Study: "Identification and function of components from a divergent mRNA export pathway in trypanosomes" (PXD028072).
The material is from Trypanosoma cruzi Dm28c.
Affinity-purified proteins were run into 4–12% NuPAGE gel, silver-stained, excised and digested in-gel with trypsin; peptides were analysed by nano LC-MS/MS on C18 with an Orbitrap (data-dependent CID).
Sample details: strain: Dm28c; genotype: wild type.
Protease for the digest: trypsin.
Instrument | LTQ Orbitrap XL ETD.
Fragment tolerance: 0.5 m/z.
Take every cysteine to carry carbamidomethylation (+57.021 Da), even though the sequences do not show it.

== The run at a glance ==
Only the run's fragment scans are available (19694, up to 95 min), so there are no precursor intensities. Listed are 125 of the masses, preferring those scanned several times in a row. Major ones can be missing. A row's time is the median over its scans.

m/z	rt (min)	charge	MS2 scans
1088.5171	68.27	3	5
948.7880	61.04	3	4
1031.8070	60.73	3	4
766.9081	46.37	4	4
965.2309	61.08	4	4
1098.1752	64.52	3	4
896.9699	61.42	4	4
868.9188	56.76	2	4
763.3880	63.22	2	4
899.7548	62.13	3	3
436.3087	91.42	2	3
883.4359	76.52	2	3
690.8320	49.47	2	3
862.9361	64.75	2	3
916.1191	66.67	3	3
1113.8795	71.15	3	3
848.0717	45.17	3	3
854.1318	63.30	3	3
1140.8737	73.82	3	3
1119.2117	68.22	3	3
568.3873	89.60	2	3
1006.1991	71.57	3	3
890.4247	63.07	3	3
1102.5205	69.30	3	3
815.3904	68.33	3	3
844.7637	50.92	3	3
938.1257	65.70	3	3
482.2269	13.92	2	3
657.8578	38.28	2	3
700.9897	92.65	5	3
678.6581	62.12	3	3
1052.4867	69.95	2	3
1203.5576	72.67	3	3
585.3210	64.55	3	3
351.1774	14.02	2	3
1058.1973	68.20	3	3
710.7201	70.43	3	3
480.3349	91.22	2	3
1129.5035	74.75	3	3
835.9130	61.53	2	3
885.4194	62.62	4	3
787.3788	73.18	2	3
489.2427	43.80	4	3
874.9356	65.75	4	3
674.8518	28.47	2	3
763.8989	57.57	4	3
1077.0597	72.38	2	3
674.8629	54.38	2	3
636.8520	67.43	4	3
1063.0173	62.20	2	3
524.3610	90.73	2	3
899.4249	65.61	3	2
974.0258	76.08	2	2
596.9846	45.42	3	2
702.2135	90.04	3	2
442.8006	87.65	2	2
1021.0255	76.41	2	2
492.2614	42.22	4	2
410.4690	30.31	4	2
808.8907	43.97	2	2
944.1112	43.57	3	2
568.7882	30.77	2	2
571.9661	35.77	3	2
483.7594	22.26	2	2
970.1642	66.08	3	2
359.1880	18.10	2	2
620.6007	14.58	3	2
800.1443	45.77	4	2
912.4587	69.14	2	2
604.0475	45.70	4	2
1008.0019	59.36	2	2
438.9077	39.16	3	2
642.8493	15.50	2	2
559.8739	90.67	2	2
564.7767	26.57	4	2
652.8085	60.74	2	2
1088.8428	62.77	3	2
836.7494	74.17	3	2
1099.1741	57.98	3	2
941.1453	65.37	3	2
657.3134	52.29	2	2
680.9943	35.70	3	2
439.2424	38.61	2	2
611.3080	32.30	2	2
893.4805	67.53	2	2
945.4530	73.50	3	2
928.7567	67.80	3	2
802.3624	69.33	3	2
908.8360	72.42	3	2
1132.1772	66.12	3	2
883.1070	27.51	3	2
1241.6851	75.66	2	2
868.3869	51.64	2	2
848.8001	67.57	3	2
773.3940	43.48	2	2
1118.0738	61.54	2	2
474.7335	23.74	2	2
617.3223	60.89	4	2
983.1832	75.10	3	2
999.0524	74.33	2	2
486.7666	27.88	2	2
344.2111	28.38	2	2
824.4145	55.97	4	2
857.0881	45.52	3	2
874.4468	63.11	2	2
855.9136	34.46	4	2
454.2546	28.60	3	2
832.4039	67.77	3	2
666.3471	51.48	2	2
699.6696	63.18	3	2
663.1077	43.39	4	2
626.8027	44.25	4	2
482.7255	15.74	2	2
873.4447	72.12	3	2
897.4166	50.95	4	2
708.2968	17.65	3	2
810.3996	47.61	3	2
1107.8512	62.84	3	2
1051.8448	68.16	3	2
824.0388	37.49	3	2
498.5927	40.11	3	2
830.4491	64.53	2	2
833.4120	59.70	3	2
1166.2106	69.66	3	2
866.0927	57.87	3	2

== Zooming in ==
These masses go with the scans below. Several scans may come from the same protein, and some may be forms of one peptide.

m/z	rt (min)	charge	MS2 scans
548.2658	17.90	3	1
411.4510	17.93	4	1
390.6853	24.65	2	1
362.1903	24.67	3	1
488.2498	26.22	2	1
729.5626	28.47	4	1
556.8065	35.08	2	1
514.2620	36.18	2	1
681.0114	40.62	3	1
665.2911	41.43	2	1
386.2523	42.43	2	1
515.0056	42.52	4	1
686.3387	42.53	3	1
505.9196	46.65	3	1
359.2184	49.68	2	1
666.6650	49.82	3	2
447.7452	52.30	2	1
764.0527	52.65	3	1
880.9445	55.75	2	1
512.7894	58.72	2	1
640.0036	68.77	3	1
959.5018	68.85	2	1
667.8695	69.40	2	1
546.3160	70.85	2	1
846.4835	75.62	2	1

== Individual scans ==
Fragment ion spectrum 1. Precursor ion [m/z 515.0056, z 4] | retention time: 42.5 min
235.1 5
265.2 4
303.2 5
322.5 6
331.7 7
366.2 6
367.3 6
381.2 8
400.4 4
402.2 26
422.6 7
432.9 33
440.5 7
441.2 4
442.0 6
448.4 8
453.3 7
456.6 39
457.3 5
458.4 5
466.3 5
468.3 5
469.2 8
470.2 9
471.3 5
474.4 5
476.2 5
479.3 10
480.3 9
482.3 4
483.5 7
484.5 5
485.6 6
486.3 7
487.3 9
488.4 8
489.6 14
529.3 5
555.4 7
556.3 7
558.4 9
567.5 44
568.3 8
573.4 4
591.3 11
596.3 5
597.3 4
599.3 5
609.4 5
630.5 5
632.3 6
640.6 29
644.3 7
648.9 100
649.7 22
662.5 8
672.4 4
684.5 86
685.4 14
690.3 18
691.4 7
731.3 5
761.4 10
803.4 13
Assigned peaks:
303.2 y2
529.3 y4
644.3 y5
731.3 y6
567.5 y9++
648.9 y10++
432.9 y10+++
684.5 y11++
456.6 y11+++
489.6 y12+++
591.3 b5
690.3 b6
761.4 b7
381.2 b7++
558.4 y9-H2O++
487.3 b4-NH3
672.4 b6-H2O
691.4 b6 isotope
Sequences that fit:
  FKEVSVAYECLSDPEKR 99%
Protein: Heat shock protein DNAJ (TCDM_08977, V5BFK5)

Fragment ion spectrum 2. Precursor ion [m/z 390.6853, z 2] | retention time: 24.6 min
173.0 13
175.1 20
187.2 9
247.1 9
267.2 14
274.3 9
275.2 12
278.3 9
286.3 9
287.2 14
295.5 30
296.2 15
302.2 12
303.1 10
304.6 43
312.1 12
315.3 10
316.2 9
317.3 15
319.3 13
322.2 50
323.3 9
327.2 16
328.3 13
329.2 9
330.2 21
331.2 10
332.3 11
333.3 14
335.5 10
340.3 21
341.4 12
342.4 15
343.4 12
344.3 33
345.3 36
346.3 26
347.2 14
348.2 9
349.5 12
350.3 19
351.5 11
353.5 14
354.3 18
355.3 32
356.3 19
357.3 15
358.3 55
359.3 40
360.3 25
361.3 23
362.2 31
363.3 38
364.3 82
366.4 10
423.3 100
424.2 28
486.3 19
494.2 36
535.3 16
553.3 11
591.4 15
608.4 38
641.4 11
Assigned peaks:
175.1 y1
322.2 y2
423.3 y3
494.2 y4
608.4 y5
304.6 y5++
362.2 y6++
173.0 b2
287.2 b3
358.3 b4
424.2 y3 isotope
Sequences that fit:
  GDNATFR 90%
Protein: Heat shock protein DNAJ (TCDM_08977, V5BFK5)

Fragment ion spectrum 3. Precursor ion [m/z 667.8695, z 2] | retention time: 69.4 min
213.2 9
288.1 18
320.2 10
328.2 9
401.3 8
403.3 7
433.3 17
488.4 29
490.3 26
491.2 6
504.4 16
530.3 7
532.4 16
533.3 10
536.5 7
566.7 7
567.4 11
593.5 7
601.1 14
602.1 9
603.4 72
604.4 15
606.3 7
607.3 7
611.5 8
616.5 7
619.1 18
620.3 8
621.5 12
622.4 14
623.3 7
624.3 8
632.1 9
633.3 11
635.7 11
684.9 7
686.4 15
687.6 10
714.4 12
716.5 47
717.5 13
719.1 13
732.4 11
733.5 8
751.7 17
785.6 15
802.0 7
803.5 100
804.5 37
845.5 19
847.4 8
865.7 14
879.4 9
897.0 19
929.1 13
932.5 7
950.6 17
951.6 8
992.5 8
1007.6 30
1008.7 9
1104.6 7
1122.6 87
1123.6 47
Assigned peaks:
288.1 y2
401.3 y3
488.4 y4
603.4 y5
716.5 y6
803.5 y7
950.6 y8
1007.6 y9
1122.6 y10
611.5 y11++
213.2 b2
328.2 b3
532.4 b5
732.4 b7
847.4 b8
932.5 y8-H2O
1104.6 y10-H2O
714.4 b7-H2O
504.4 y9++ or a5
604.4 y5 isotope
717.5 y6 isotope
804.5 y7 isotope
951.6 y8 isotope
1008.7 y9 isotope
1123.6 y10 isotope
Sequences that fit:
  LVDGFSLDSLLR 99%
Protein: Uncharacterized protein (TCDM_00448, V5DTF3)

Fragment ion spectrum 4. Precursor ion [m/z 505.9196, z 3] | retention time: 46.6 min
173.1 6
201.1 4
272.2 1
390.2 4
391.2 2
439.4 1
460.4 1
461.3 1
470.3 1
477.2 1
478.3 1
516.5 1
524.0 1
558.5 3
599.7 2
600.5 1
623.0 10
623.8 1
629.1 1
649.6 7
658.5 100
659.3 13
Assigned peaks:
558.5 y10++
623.0 y11++
658.5 y12++
201.1 b2
649.6 y12-H2O++
173.1 a2
Sequences that fit:
  SLAEELEFAQGGHK 30%
  SIAEELEFAQGGHK 30%
  another sequence or form 40%
Protein: ER membrane protein complex subunit 3 (TCDM_01209, V5DRR4), if the peptide is right

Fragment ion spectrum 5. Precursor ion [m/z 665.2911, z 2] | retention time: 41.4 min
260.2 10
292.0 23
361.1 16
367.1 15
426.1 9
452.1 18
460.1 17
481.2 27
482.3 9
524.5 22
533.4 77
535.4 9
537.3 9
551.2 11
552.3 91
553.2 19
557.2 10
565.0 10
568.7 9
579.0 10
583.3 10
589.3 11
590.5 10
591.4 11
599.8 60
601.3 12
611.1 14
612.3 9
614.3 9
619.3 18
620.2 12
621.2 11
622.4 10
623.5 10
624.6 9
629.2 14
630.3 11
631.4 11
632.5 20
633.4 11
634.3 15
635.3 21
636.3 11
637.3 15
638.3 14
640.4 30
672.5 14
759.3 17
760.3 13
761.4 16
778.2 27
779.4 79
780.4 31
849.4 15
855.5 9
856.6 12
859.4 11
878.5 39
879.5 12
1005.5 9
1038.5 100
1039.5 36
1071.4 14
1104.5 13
Assigned peaks:
367.1 y3
481.2 y4
552.3 y5
779.4 y7
878.5 y8
1038.5 y9
599.8 y10++
292.0 b2
452.1 b3
551.2 b4
778.2 b6
849.4 b7
482.3 y4 isotope
553.2 y5 isotope
780.4 y7 isotope
879.5 y8 isotope
1039.5 y9 isotope
Sequences that fit:
  MCCVNIANYGK 99%
Protein: ER membrane protein complex subunit 3 (TCDM_01209, V5DRR4)

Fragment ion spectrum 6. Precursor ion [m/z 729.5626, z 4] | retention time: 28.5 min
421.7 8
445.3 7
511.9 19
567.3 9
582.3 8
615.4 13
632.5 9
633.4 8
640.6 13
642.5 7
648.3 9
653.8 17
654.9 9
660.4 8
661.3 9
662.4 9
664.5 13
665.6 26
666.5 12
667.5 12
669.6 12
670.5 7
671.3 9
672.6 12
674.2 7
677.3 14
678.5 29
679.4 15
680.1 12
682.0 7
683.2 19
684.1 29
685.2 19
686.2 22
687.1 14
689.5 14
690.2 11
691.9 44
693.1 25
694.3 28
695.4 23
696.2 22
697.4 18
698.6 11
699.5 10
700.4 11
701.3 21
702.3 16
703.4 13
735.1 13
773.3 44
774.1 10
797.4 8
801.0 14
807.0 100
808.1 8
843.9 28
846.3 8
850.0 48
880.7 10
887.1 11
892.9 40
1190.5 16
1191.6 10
Assigned peaks:
445.3 y5
582.3 y6
683.2 y7
797.4 y9
511.9 y11++
691.9 y20+++
773.3 y22+++
807.0 y23+++
850.0 y24+++
892.9 y25+++
421.7 y13-H2O+++
Sequences that fit:
  [Gln->pyro-Glu]-QQEETDEGGYRDEDEEPKGGTHAAAGR 95%
Protein: Intraflagellar transport protein IFT88 (TCDM_08032, V5B8M5)

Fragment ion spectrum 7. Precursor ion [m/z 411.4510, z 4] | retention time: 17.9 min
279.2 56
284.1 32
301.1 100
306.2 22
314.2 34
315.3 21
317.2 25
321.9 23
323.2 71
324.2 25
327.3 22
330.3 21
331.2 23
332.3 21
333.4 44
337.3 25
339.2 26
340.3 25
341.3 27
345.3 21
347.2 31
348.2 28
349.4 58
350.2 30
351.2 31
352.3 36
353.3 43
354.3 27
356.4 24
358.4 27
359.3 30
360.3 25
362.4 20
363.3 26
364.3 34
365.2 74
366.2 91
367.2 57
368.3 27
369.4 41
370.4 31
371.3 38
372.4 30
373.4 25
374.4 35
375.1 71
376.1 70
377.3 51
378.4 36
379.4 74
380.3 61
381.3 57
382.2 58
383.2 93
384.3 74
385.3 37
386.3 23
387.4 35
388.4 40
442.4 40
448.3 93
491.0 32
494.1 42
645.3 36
Assigned peaks:
645.3 y6
301.1 b2
442.4 b7++
Sequences that fit:
  YHPDKNKDPGSQEK 95%
Protein: Heat shock protein DNAJ (TCDM_08977, V5BFK5)

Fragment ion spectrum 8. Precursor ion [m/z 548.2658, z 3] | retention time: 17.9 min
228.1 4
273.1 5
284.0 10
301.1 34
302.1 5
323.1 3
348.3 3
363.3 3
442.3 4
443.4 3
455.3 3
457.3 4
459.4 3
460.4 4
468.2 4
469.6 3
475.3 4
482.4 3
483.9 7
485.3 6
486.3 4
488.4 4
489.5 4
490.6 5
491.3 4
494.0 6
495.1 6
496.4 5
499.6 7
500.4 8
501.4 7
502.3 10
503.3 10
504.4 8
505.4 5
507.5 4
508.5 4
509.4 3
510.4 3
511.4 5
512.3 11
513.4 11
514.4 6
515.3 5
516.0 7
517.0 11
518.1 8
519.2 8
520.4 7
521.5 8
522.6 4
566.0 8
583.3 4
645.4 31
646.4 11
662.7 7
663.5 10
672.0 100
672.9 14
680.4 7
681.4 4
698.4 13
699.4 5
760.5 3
Assigned peaks:
491.3 y4
645.4 y6
760.5 y7
566.0 y10++
672.0 y12++
301.1 b2
513.4 b4
646.4 y6 isotope
Sequences that fit:
  YHPDKNKDPGSQEK 90%
Protein: Heat shock protein DNAJ (TCDM_08977, V5BFK5)

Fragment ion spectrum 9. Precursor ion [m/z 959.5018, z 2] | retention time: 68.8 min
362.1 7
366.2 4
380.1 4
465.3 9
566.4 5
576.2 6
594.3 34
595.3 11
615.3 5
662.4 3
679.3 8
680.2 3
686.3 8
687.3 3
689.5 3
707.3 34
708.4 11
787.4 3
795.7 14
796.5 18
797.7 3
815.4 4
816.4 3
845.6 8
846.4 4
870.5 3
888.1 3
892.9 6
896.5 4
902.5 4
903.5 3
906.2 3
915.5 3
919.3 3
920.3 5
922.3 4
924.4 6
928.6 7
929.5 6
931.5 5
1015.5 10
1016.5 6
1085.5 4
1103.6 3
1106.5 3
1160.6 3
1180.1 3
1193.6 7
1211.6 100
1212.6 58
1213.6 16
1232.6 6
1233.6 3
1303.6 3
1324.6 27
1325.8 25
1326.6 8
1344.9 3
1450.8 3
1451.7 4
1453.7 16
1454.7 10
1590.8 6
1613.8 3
Assigned peaks:
615.3 y5
686.3 y6
815.4 y7
1015.5 y9
1211.6 y11
1324.6 y12
1453.7 y13
1590.8 y14
795.7 y14++
465.3 b4
594.3 b5
707.3 b6
1103.6 b10
1232.6 b11
1303.6 b12
1450.8 b13
1613.8 b14
1193.6 y11-H2O
576.2 b5-H2O
1085.5 b10-H2O
566.4 a5
679.3 a6
595.3 b5 isotope
687.3 y6 isotope
708.4 b6 isotope
1016.5 y9 isotope
1212.6 y11 isotope
1233.6 b11 isotope
1325.8 y12 isotope
1451.7 b13 isotope
1454.7 y13 isotope
Sequences that fit:
  DIVHELPVSLEAFYTGK 99%
Protein: Heat shock protein DNAJ (TCDM_08977, V5BFK5)

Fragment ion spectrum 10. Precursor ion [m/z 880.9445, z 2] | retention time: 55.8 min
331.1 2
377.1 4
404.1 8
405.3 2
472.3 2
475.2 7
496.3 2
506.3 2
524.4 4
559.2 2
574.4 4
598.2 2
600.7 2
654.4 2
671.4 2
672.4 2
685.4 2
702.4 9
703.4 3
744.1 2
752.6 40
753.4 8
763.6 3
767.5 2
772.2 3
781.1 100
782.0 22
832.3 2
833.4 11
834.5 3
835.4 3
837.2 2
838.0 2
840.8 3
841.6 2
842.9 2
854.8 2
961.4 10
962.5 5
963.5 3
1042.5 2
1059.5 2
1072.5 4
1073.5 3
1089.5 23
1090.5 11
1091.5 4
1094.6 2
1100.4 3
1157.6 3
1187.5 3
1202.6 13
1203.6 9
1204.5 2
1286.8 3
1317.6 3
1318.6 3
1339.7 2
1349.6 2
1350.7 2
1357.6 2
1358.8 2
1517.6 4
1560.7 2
Assigned peaks:
404.1 y3
475.2 y4
574.4 y5
702.4 y6
833.4 y7
961.4 y8
1089.5 y9
1202.6 y10
1349.6 y11
752.6 y13++
1560.7 y14
781.1 y14++
559.2 b6
672.4 b7
1059.5 b10
1187.5 b11
1286.8 b12
1357.6 b13
1517.6 b14
1072.5 y9-NH3
654.4 b7-H2O
1339.7 b13-H2O
405.3 y3 isotope
703.4 y6 isotope
834.5 y7 isotope
962.5 y8 isotope
1073.5 y9-NH3 isotope
1090.5 y9 isotope
1203.6 y10 isotope
1358.8 b13 isotope
Sequences that fit:
  SIGPGFIQQMQVACPK 99%
Protein: Heat shock protein DNAJ (TCDM_08977, V5BFK5)

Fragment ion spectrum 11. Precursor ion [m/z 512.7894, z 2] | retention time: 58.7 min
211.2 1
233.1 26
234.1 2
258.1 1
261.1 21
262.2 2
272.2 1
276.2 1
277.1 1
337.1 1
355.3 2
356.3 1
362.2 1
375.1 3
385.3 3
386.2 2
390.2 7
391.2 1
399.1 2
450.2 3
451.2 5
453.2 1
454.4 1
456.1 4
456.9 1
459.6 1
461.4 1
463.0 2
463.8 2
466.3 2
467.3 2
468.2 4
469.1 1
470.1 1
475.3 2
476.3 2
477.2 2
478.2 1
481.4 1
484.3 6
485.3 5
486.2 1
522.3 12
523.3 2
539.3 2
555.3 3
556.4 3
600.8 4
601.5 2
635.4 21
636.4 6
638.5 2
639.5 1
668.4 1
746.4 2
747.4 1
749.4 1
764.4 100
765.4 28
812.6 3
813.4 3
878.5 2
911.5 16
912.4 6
Assigned peaks:
375.1 y3
522.3 y4
635.4 y5
764.4 y6
911.5 y7
261.1 b2
390.2 b3
746.4 y6-H2O
233.1 a2
391.2 b3 isotope
523.3 y4 isotope
636.4 y5 isotope
765.4 y6 isotope
912.4 y7 isotope
Sequences that fit:
  IFEIFVEK 99%
Protein: Heat shock protein DNAJ (TCDM_08977, V5BFK5)

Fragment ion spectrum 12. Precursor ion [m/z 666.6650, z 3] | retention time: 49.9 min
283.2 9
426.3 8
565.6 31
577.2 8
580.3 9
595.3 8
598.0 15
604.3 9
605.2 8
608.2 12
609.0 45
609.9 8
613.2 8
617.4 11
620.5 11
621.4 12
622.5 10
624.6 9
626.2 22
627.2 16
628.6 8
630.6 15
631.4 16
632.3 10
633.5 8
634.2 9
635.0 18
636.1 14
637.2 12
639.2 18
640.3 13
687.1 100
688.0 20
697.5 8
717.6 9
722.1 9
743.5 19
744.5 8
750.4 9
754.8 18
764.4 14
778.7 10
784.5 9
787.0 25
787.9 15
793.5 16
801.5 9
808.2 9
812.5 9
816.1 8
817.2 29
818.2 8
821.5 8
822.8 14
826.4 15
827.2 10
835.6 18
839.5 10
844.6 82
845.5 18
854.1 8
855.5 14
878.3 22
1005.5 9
Assigned peaks:
565.6 y10++
609.0 y11++
687.1 y13++
743.5 y14++
787.0 y15++
844.6 y16++
426.3 b3
626.2 b5
620.5 b12++
764.4 b7-H2O
283.2 a2
Sequences that fit:
  FYDSLGVSPDASVDEIKR 90%
Protein: Heat shock protein DNAJ (TCDM_08977, V5BFK5)

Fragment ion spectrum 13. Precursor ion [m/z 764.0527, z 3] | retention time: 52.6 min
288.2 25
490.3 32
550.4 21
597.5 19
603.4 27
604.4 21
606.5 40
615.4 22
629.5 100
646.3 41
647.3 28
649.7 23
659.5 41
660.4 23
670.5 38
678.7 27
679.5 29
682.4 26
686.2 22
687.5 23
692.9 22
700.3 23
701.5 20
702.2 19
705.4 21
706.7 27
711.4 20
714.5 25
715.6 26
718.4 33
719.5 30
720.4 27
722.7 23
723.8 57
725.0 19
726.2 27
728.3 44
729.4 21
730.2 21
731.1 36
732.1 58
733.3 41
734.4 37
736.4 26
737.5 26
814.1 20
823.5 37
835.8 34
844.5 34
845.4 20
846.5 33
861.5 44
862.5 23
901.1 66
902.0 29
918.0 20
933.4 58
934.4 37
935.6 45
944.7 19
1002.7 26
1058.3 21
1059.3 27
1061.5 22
Assigned peaks:
288.2 y2
490.3 y4
603.4 y5
732.1 y6
846.5 y7
933.4 y8
1061.5 y9
731.1 y13++
646.3 b5
615.4 b11++
679.5 b12++
722.7 b13++
844.5 b15++
901.1 b16++
944.7 b17++
1058.3 b19++
934.4 y8 isotope
Sequences that fit:
  FHVVYPSAQSLQSNEISDLR 99%
Protein: Heat shock protein DNAJ (TCDM_08977, V5BFK5)

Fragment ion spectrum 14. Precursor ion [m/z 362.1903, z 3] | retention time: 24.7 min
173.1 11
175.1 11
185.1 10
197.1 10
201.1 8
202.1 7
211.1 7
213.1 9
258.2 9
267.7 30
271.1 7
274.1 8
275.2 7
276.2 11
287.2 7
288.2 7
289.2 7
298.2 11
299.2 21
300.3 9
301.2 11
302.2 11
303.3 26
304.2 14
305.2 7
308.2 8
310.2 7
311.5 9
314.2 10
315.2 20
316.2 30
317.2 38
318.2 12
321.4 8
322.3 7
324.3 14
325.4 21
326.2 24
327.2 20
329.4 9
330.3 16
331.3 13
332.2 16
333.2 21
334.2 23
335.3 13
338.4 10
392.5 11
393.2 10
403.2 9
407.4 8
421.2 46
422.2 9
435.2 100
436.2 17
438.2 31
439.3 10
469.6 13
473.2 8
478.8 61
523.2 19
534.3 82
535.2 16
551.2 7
Assigned peaks:
175.1 y1
435.2 y3
534.3 y4
324.3 y5++
478.8 y8++
301.2 b3
438.2 b4
551.2 b5
276.2 b5++
287.2 y2-NH3
436.2 y3 isotope
439.3 b4 isotope
535.2 y4 isotope
Sequences that fit:
  KGDHLVMER 99%
Protein: Heat shock protein DNAJ (TCDM_08977, V5BFK5)

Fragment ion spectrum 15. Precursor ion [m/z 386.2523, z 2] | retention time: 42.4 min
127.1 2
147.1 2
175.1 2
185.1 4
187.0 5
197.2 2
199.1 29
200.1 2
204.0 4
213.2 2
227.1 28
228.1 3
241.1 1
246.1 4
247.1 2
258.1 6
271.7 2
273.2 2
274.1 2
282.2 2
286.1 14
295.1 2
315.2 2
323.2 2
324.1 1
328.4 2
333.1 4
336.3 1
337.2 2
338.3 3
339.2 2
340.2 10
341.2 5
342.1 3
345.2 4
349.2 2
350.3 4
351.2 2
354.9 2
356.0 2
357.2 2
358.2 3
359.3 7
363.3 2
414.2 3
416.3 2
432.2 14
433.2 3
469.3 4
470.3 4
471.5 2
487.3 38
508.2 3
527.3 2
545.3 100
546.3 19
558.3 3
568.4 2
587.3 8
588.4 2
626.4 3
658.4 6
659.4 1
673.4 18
Assigned peaks:
147.1 y1
204.0 y2
333.1 y3
432.2 y4
545.3 y5
658.4 y6
227.1 b2
340.2 b3
568.4 b5
315.2 y3-H2O
414.2 y4-H2O
527.3 y5-H2O
199.1 a2
433.2 y4 isotope
546.3 y5 isotope
659.4 y6 isotope
Sequences that fit:
  LLLVEGK 99%
Protein: ER membrane protein complex subunit 3 (TCDM_01209, V5DRR4)

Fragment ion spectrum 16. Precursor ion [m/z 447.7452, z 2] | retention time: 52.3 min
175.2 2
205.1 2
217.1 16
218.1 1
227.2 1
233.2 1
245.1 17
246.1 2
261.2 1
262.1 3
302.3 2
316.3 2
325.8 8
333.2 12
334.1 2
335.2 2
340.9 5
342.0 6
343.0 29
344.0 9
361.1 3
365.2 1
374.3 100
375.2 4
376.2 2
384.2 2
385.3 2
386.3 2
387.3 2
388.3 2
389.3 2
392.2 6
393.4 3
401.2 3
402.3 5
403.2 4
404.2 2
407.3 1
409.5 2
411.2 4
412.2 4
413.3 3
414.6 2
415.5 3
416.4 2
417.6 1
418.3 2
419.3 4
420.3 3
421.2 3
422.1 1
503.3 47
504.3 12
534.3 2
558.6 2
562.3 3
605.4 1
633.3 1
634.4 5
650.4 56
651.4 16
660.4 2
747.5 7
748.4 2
Assigned peaks:
262.1 y2
333.2 y3
503.3 y5
650.4 y6
325.8 y6++
747.5 y7
374.3 y7++
245.1 b2
392.2 b3
562.3 b5
217.1 a2
534.3 a5
504.3 y5 isotope
651.4 y6 isotope
748.4 y7 isotope
Sequences that fit:
  FPFGLASR 99%
Protein: ER membrane protein complex subunit 3 (TCDM_01209, V5DRR4)

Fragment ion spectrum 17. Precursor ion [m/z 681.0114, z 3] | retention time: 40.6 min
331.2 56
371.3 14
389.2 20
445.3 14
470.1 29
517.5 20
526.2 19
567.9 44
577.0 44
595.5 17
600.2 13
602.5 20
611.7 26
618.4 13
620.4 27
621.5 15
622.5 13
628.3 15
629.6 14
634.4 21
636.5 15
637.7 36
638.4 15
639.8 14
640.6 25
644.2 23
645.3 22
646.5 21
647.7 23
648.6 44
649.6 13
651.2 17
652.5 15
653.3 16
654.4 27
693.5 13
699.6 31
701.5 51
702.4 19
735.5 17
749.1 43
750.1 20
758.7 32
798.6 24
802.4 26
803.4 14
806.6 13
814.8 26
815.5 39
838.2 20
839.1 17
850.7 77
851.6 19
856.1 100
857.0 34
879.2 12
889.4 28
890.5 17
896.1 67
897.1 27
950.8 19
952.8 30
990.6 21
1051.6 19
Assigned peaks:
331.2 y3
701.5 y7
802.4 y8
889.4 y9
445.3 y9++
990.6 y10
896.1 y17++
1051.6 b9
526.2 b9++
577.0 b10++
620.4 b11++
699.6 b13++
749.1 b14++
798.6 b15++
856.1 b16++
567.9 b10-H2O++
702.4 y7 isotope
803.4 y8 isotope
890.5 y9 isotope
Sequences that fit:
  HLDDRDVSITSTGVVDPSK 99%
Protein: Heat shock protein DNAJ (TCDM_08977, V5BFK5)

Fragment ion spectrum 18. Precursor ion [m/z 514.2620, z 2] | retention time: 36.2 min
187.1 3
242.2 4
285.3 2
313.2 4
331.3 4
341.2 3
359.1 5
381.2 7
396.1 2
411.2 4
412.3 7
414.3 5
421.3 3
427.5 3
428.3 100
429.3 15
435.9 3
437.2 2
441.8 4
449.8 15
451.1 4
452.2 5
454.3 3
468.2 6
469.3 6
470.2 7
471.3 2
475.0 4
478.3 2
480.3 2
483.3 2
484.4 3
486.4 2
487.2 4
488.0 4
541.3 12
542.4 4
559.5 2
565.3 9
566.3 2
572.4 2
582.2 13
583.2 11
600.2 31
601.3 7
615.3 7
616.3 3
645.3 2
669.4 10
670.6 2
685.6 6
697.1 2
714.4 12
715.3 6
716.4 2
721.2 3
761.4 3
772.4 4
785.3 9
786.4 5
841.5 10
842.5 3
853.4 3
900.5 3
Assigned peaks:
428.3 y4
541.3 y5
669.4 y6
841.5 y8
187.1 b2
359.1 b4
487.2 b5
600.2 b6
853.4 b9
313.2 y3-H2O
411.2 y4-NH3
341.2 b4-H2O
470.2 b5-NH3
582.2 b6-H2O
429.3 y4 isotope
471.3 b5-NH3 isotope
542.4 y5 isotope
601.3 b6 isotope
670.6 y6 isotope
842.5 y8 isotope
Sequences that fit:
  GEGDQIPGVR 99%
Protein: Heat shock protein DNAJ (TCDM_08977, V5BFK5)

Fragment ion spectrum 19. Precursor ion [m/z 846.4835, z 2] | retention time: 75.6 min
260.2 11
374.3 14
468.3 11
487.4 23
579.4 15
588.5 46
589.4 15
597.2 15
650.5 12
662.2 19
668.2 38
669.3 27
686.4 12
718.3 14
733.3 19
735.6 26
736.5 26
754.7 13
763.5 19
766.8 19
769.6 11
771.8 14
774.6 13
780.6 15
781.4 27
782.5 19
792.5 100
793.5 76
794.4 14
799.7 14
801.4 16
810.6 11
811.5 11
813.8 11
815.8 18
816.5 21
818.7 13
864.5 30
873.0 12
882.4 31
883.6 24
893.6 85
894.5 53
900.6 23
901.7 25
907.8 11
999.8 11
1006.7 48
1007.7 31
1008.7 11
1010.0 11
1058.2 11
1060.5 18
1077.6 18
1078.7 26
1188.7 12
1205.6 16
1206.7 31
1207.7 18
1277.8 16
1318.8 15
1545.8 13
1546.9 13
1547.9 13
Assigned peaks:
260.2 y2
374.3 y3
487.4 y4
588.5 y5
735.6 y6
792.5 y7
893.6 y8
1006.7 y9
1077.6 y10
1206.7 y11
1277.8 y12
686.4 b7
900.6 b9
1205.6 b12
1318.8 b13
774.6 y7-H2O
468.3 b5-H2O
781.4 b8-H2O
589.4 y5 isotope
894.5 y8 isotope
1007.7 y9 isotope
1207.7 y11 isotope
Sequences that fit:
  TISLAEALTGFTLNIK 99%
Protein: Heat shock protein DNAJ (TCDM_08977, V5BFK5)

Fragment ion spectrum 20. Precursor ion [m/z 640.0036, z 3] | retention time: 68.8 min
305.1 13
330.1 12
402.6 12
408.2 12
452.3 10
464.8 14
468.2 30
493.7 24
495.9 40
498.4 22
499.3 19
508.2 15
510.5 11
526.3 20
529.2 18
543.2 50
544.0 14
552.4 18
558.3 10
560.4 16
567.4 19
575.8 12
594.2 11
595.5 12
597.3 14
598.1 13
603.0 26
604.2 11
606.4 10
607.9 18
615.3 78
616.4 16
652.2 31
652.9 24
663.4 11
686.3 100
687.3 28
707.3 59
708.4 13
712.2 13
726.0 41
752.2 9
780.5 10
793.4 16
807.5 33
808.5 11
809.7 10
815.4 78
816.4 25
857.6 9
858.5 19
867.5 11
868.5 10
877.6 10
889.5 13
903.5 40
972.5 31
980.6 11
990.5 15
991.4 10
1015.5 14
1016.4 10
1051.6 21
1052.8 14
Same neutral mass as scan 9, at another charge and at about the same time. The peaks in common include that scan's b5, b6, y5, y6, y7 and y9.
Assigned peaks:
305.1 y3
468.2 y4
615.3 y5
686.3 y6
815.4 y7
464.8 y8++
1015.5 y9
508.2 y9++
606.4 y11++
594.2 b5
707.3 b6
402.6 b7++
903.5 b8
452.3 b8++
990.5 b9
495.9 b9++
552.4 b10++
652.2 b12++
726.0 b13++
807.5 b14++
972.5 b9-H2O
543.2 b10-H2O++
877.6 b16-H2O++
597.3 y5-H2O or y11-H2O++
616.4 y5 isotope
687.3 y6 isotope
708.4 b6 isotope
816.4 y7 isotope
991.4 b9 isotope
1016.4 y9 isotope
Sequences that fit:
  DIVHELPVSLEAFYTGK 99%
Protein: Heat shock protein DNAJ (TCDM_08977, V5BFK5)

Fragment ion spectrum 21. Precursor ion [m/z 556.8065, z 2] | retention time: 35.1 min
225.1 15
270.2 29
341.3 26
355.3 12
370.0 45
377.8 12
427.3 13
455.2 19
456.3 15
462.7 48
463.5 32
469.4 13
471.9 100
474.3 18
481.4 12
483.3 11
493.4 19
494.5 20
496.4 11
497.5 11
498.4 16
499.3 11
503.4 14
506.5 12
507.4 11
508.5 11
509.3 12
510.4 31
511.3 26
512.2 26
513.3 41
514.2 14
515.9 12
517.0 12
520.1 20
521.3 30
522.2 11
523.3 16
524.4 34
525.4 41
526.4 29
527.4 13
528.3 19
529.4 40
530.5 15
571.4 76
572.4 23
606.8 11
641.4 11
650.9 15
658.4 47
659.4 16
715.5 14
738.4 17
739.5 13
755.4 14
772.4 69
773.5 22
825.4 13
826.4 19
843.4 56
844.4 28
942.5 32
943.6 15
Assigned peaks:
474.3 y4
571.4 y5
658.4 y6
772.4 y7
843.4 y8
942.5 y9
471.9 y9++
270.2 b3
341.3 b4
755.4 y7-NH3
825.4 y8-H2O
826.4 y8-NH3
572.4 y5 isotope
659.4 y6 isotope
773.5 y7 isotope
844.4 y8 isotope
943.6 y9 isotope
Sequences that fit:
  AVVANSPALDR 99%
Protein: Uncharacterized protein (TCDM_03211, V5BJX3)

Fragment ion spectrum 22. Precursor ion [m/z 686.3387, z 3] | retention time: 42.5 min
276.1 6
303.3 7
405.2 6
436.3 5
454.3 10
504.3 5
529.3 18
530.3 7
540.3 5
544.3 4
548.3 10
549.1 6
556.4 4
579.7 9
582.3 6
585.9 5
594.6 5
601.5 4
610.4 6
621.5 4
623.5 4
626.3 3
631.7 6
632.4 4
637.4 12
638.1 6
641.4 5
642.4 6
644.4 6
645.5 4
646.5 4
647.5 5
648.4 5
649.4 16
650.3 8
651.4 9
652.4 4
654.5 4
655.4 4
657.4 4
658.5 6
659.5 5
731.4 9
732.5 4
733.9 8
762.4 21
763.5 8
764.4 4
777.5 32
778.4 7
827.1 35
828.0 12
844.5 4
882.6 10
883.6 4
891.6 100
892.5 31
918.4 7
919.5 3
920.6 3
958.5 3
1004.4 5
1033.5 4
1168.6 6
Same neutral mass as scan 1, at another charge and at about the same time. Recurring here: that scan's y2, y4, y5 and y6.
Assigned peaks:
303.3 y2
529.3 y4
644.4 y5
731.4 y6
844.5 y7
1004.4 y8
733.9 y12++
777.5 y13++
827.1 y14++
891.6 y15++
637.4 y16+++
276.1 b2
405.2 b3
504.3 b4
626.3 y5-H2O
882.6 y15-H2O++
530.3 y4 isotope
732.5 y6 isotope
Sequences that fit:
  FKEVSVAYECLSDPEKR 99%
Protein: Heat shock protein DNAJ (TCDM_08977, V5BFK5)

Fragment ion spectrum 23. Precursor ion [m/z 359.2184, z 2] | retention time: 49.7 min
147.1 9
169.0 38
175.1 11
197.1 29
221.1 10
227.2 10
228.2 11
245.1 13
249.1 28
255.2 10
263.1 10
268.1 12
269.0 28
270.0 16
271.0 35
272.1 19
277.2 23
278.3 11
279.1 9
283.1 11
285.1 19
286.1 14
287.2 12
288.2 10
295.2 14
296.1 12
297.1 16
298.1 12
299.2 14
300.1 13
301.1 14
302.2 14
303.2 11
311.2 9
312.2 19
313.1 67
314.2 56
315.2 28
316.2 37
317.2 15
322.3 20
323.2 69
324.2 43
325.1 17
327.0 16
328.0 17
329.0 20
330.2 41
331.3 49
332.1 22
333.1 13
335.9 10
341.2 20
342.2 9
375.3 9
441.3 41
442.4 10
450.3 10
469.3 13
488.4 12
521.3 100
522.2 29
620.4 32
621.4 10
Assigned peaks: none made
Sequences that fit: none found

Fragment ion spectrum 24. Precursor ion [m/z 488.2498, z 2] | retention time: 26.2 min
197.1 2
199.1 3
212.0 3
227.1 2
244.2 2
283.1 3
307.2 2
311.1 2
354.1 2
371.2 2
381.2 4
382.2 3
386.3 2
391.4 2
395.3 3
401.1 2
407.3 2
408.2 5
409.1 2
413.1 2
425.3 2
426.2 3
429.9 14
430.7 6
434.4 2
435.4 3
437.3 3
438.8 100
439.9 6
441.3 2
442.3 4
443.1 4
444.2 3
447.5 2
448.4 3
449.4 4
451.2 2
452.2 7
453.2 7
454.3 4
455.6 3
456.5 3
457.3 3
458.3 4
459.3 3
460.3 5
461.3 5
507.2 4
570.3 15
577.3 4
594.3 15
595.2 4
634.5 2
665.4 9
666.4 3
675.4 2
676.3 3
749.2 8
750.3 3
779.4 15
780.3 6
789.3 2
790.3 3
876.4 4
Assigned peaks:
307.2 y2
408.2 y3
507.2 y4
594.3 y5
665.4 y6
779.4 y7
876.4 y8
438.8 y8++
197.1 b2
311.1 b3
577.3 y5-NH3
429.9 y8-H2O++
451.2 b5-H2O
452.2 b5-NH3
283.1 a3
441.3 a5
409.1 y3 isotope
595.2 y5 isotope
666.4 y6 isotope
780.3 y7 isotope
Sequences that fit:
  VPNASVTCK 99%
Protein: Heat shock protein DNAJ (TCDM_08977, V5BFK5)

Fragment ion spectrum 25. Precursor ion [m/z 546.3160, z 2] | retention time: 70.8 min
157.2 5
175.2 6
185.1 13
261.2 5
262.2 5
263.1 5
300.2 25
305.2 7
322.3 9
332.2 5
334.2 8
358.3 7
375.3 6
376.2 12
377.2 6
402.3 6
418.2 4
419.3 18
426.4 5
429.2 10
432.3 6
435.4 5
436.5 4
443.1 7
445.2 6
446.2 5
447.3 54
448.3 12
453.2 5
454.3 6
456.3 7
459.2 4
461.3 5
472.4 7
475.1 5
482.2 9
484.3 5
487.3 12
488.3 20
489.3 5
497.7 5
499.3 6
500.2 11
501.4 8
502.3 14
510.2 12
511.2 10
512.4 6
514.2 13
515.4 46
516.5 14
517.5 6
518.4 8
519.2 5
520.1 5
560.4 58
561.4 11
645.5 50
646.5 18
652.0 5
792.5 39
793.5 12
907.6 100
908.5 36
Assigned peaks:
175.2 y1
322.3 y2
435.4 y3
645.5 y5
792.5 y6
907.6 y7
454.3 y7++
185.1 b2
300.2 b3
447.3 b4
560.4 b5
305.2 y2-NH3
418.2 y3-NH3
515.4 y4-NH3
429.2 b4-H2O
419.3 a4
448.3 b4 isotope
516.5 y4-NH3 isotope
561.4 b5 isotope
646.5 y5 isotope
793.5 y6 isotope
908.5 y7 isotope
Sequences that fit:
  AIDFLPLFR 99%
Protein: Uncharacterized protein (TCDM_00448, V5DTF3)

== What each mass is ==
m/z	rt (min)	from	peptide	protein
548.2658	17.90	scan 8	YHPDKNKDPGSQEK	Heat shock protein DNAJ (V5BFK5)
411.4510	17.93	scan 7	YHPDKNKDPGSQEK	Heat shock protein DNAJ (V5BFK5)
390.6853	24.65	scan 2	GDNATFR	Heat shock protein DNAJ (V5BFK5)
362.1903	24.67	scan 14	KGDHLVMER	Heat shock protein DNAJ (V5BFK5)
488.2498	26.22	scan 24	VPNASVTCK	Heat shock protein DNAJ (V5BFK5)
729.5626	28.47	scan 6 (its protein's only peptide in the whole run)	[Gln->pyro-Glu]-QQEETDEGGYRDEDEEPKGGTHAAAGR	Intraflagellar transport protein IFT88 (V5B8M5) (rests on one peptide)
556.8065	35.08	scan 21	AVVANSPALDR	Uncharacterized protein (V5BJX3)
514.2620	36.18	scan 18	GEGDQIPGVR	Heat shock protein DNAJ (V5BFK5)
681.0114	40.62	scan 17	HLDDRDVSITSTGVVDPSK	Heat shock protein DNAJ (V5BFK5)
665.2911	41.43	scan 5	MCCVNIANYGK	ER membrane protein complex subunit 3 (V5DRR4)
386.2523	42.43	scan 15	LLLVEGK	ER membrane protein complex subunit 3 (V5DRR4)
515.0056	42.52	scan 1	FKEVSVAYECLSDPEKR	Heat shock protein DNAJ (V5BFK5)
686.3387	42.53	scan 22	FKEVSVAYECLSDPEKR	Heat shock protein DNAJ (V5BFK5)
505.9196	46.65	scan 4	SLAEELEFAQGGHK (only a guess)	ER membrane protein complex subunit 3 (V5DRR4), if the peptide is right
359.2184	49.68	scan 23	unknown	-
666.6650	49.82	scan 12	FYDSLGVSPDASVDEIKR	Heat shock protein DNAJ (V5BFK5)
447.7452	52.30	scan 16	FPFGLASR	ER membrane protein complex subunit 3 (V5DRR4)
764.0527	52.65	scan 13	FHVVYPSAQSLQSNEISDLR	Heat shock protein DNAJ (V5BFK5)
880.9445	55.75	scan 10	SIGPGFIQQMQVACPK	Heat shock protein DNAJ (V5BFK5)
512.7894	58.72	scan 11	IFEIFVEK	Heat shock protein DNAJ (V5BFK5)
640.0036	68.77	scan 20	DIVHELPVSLEAFYTGK	Heat shock protein DNAJ (V5BFK5)
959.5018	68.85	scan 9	DIVHELPVSLEAFYTGK	Heat shock protein DNAJ (V5BFK5)
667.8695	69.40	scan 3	LVDGFSLDSLLR	Uncharacterized protein (V5DTF3)
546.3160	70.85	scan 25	AIDFLPLFR	Uncharacterized protein (V5DTF3)
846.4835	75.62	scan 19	TISLAEALTGFTLNIK	Heat shock protein DNAJ (V5BFK5)

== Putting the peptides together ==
- Scans 1, 2, 7, 8, 9, 10, 11, 12, 13, 14, 17, 18, 19, 20, 22 and 24: 13 peptides of Heat shock protein DNAJ (TCDM_08977, V5BFK5). These scans cover residues 7-24, 33-63, 104-120, 142-150, 163-178, 206-213, 218-234, 254-297 and 323-342 of its 399 residues.
- Scans 3 and 25: 2 peptides of Uncharacterized protein (TCDM_00448, V5DTF3). These scans cover residues 75-86 and 451-459 of its 802 residues.
- Scans 5, 15 and 16: 3 peptides of ER membrane protein complex subunit 3 (TCDM_01209, V5DRR4). These scans cover residues 48-65 and 135-142 of its 242 residues. Scan 4 may belong here too.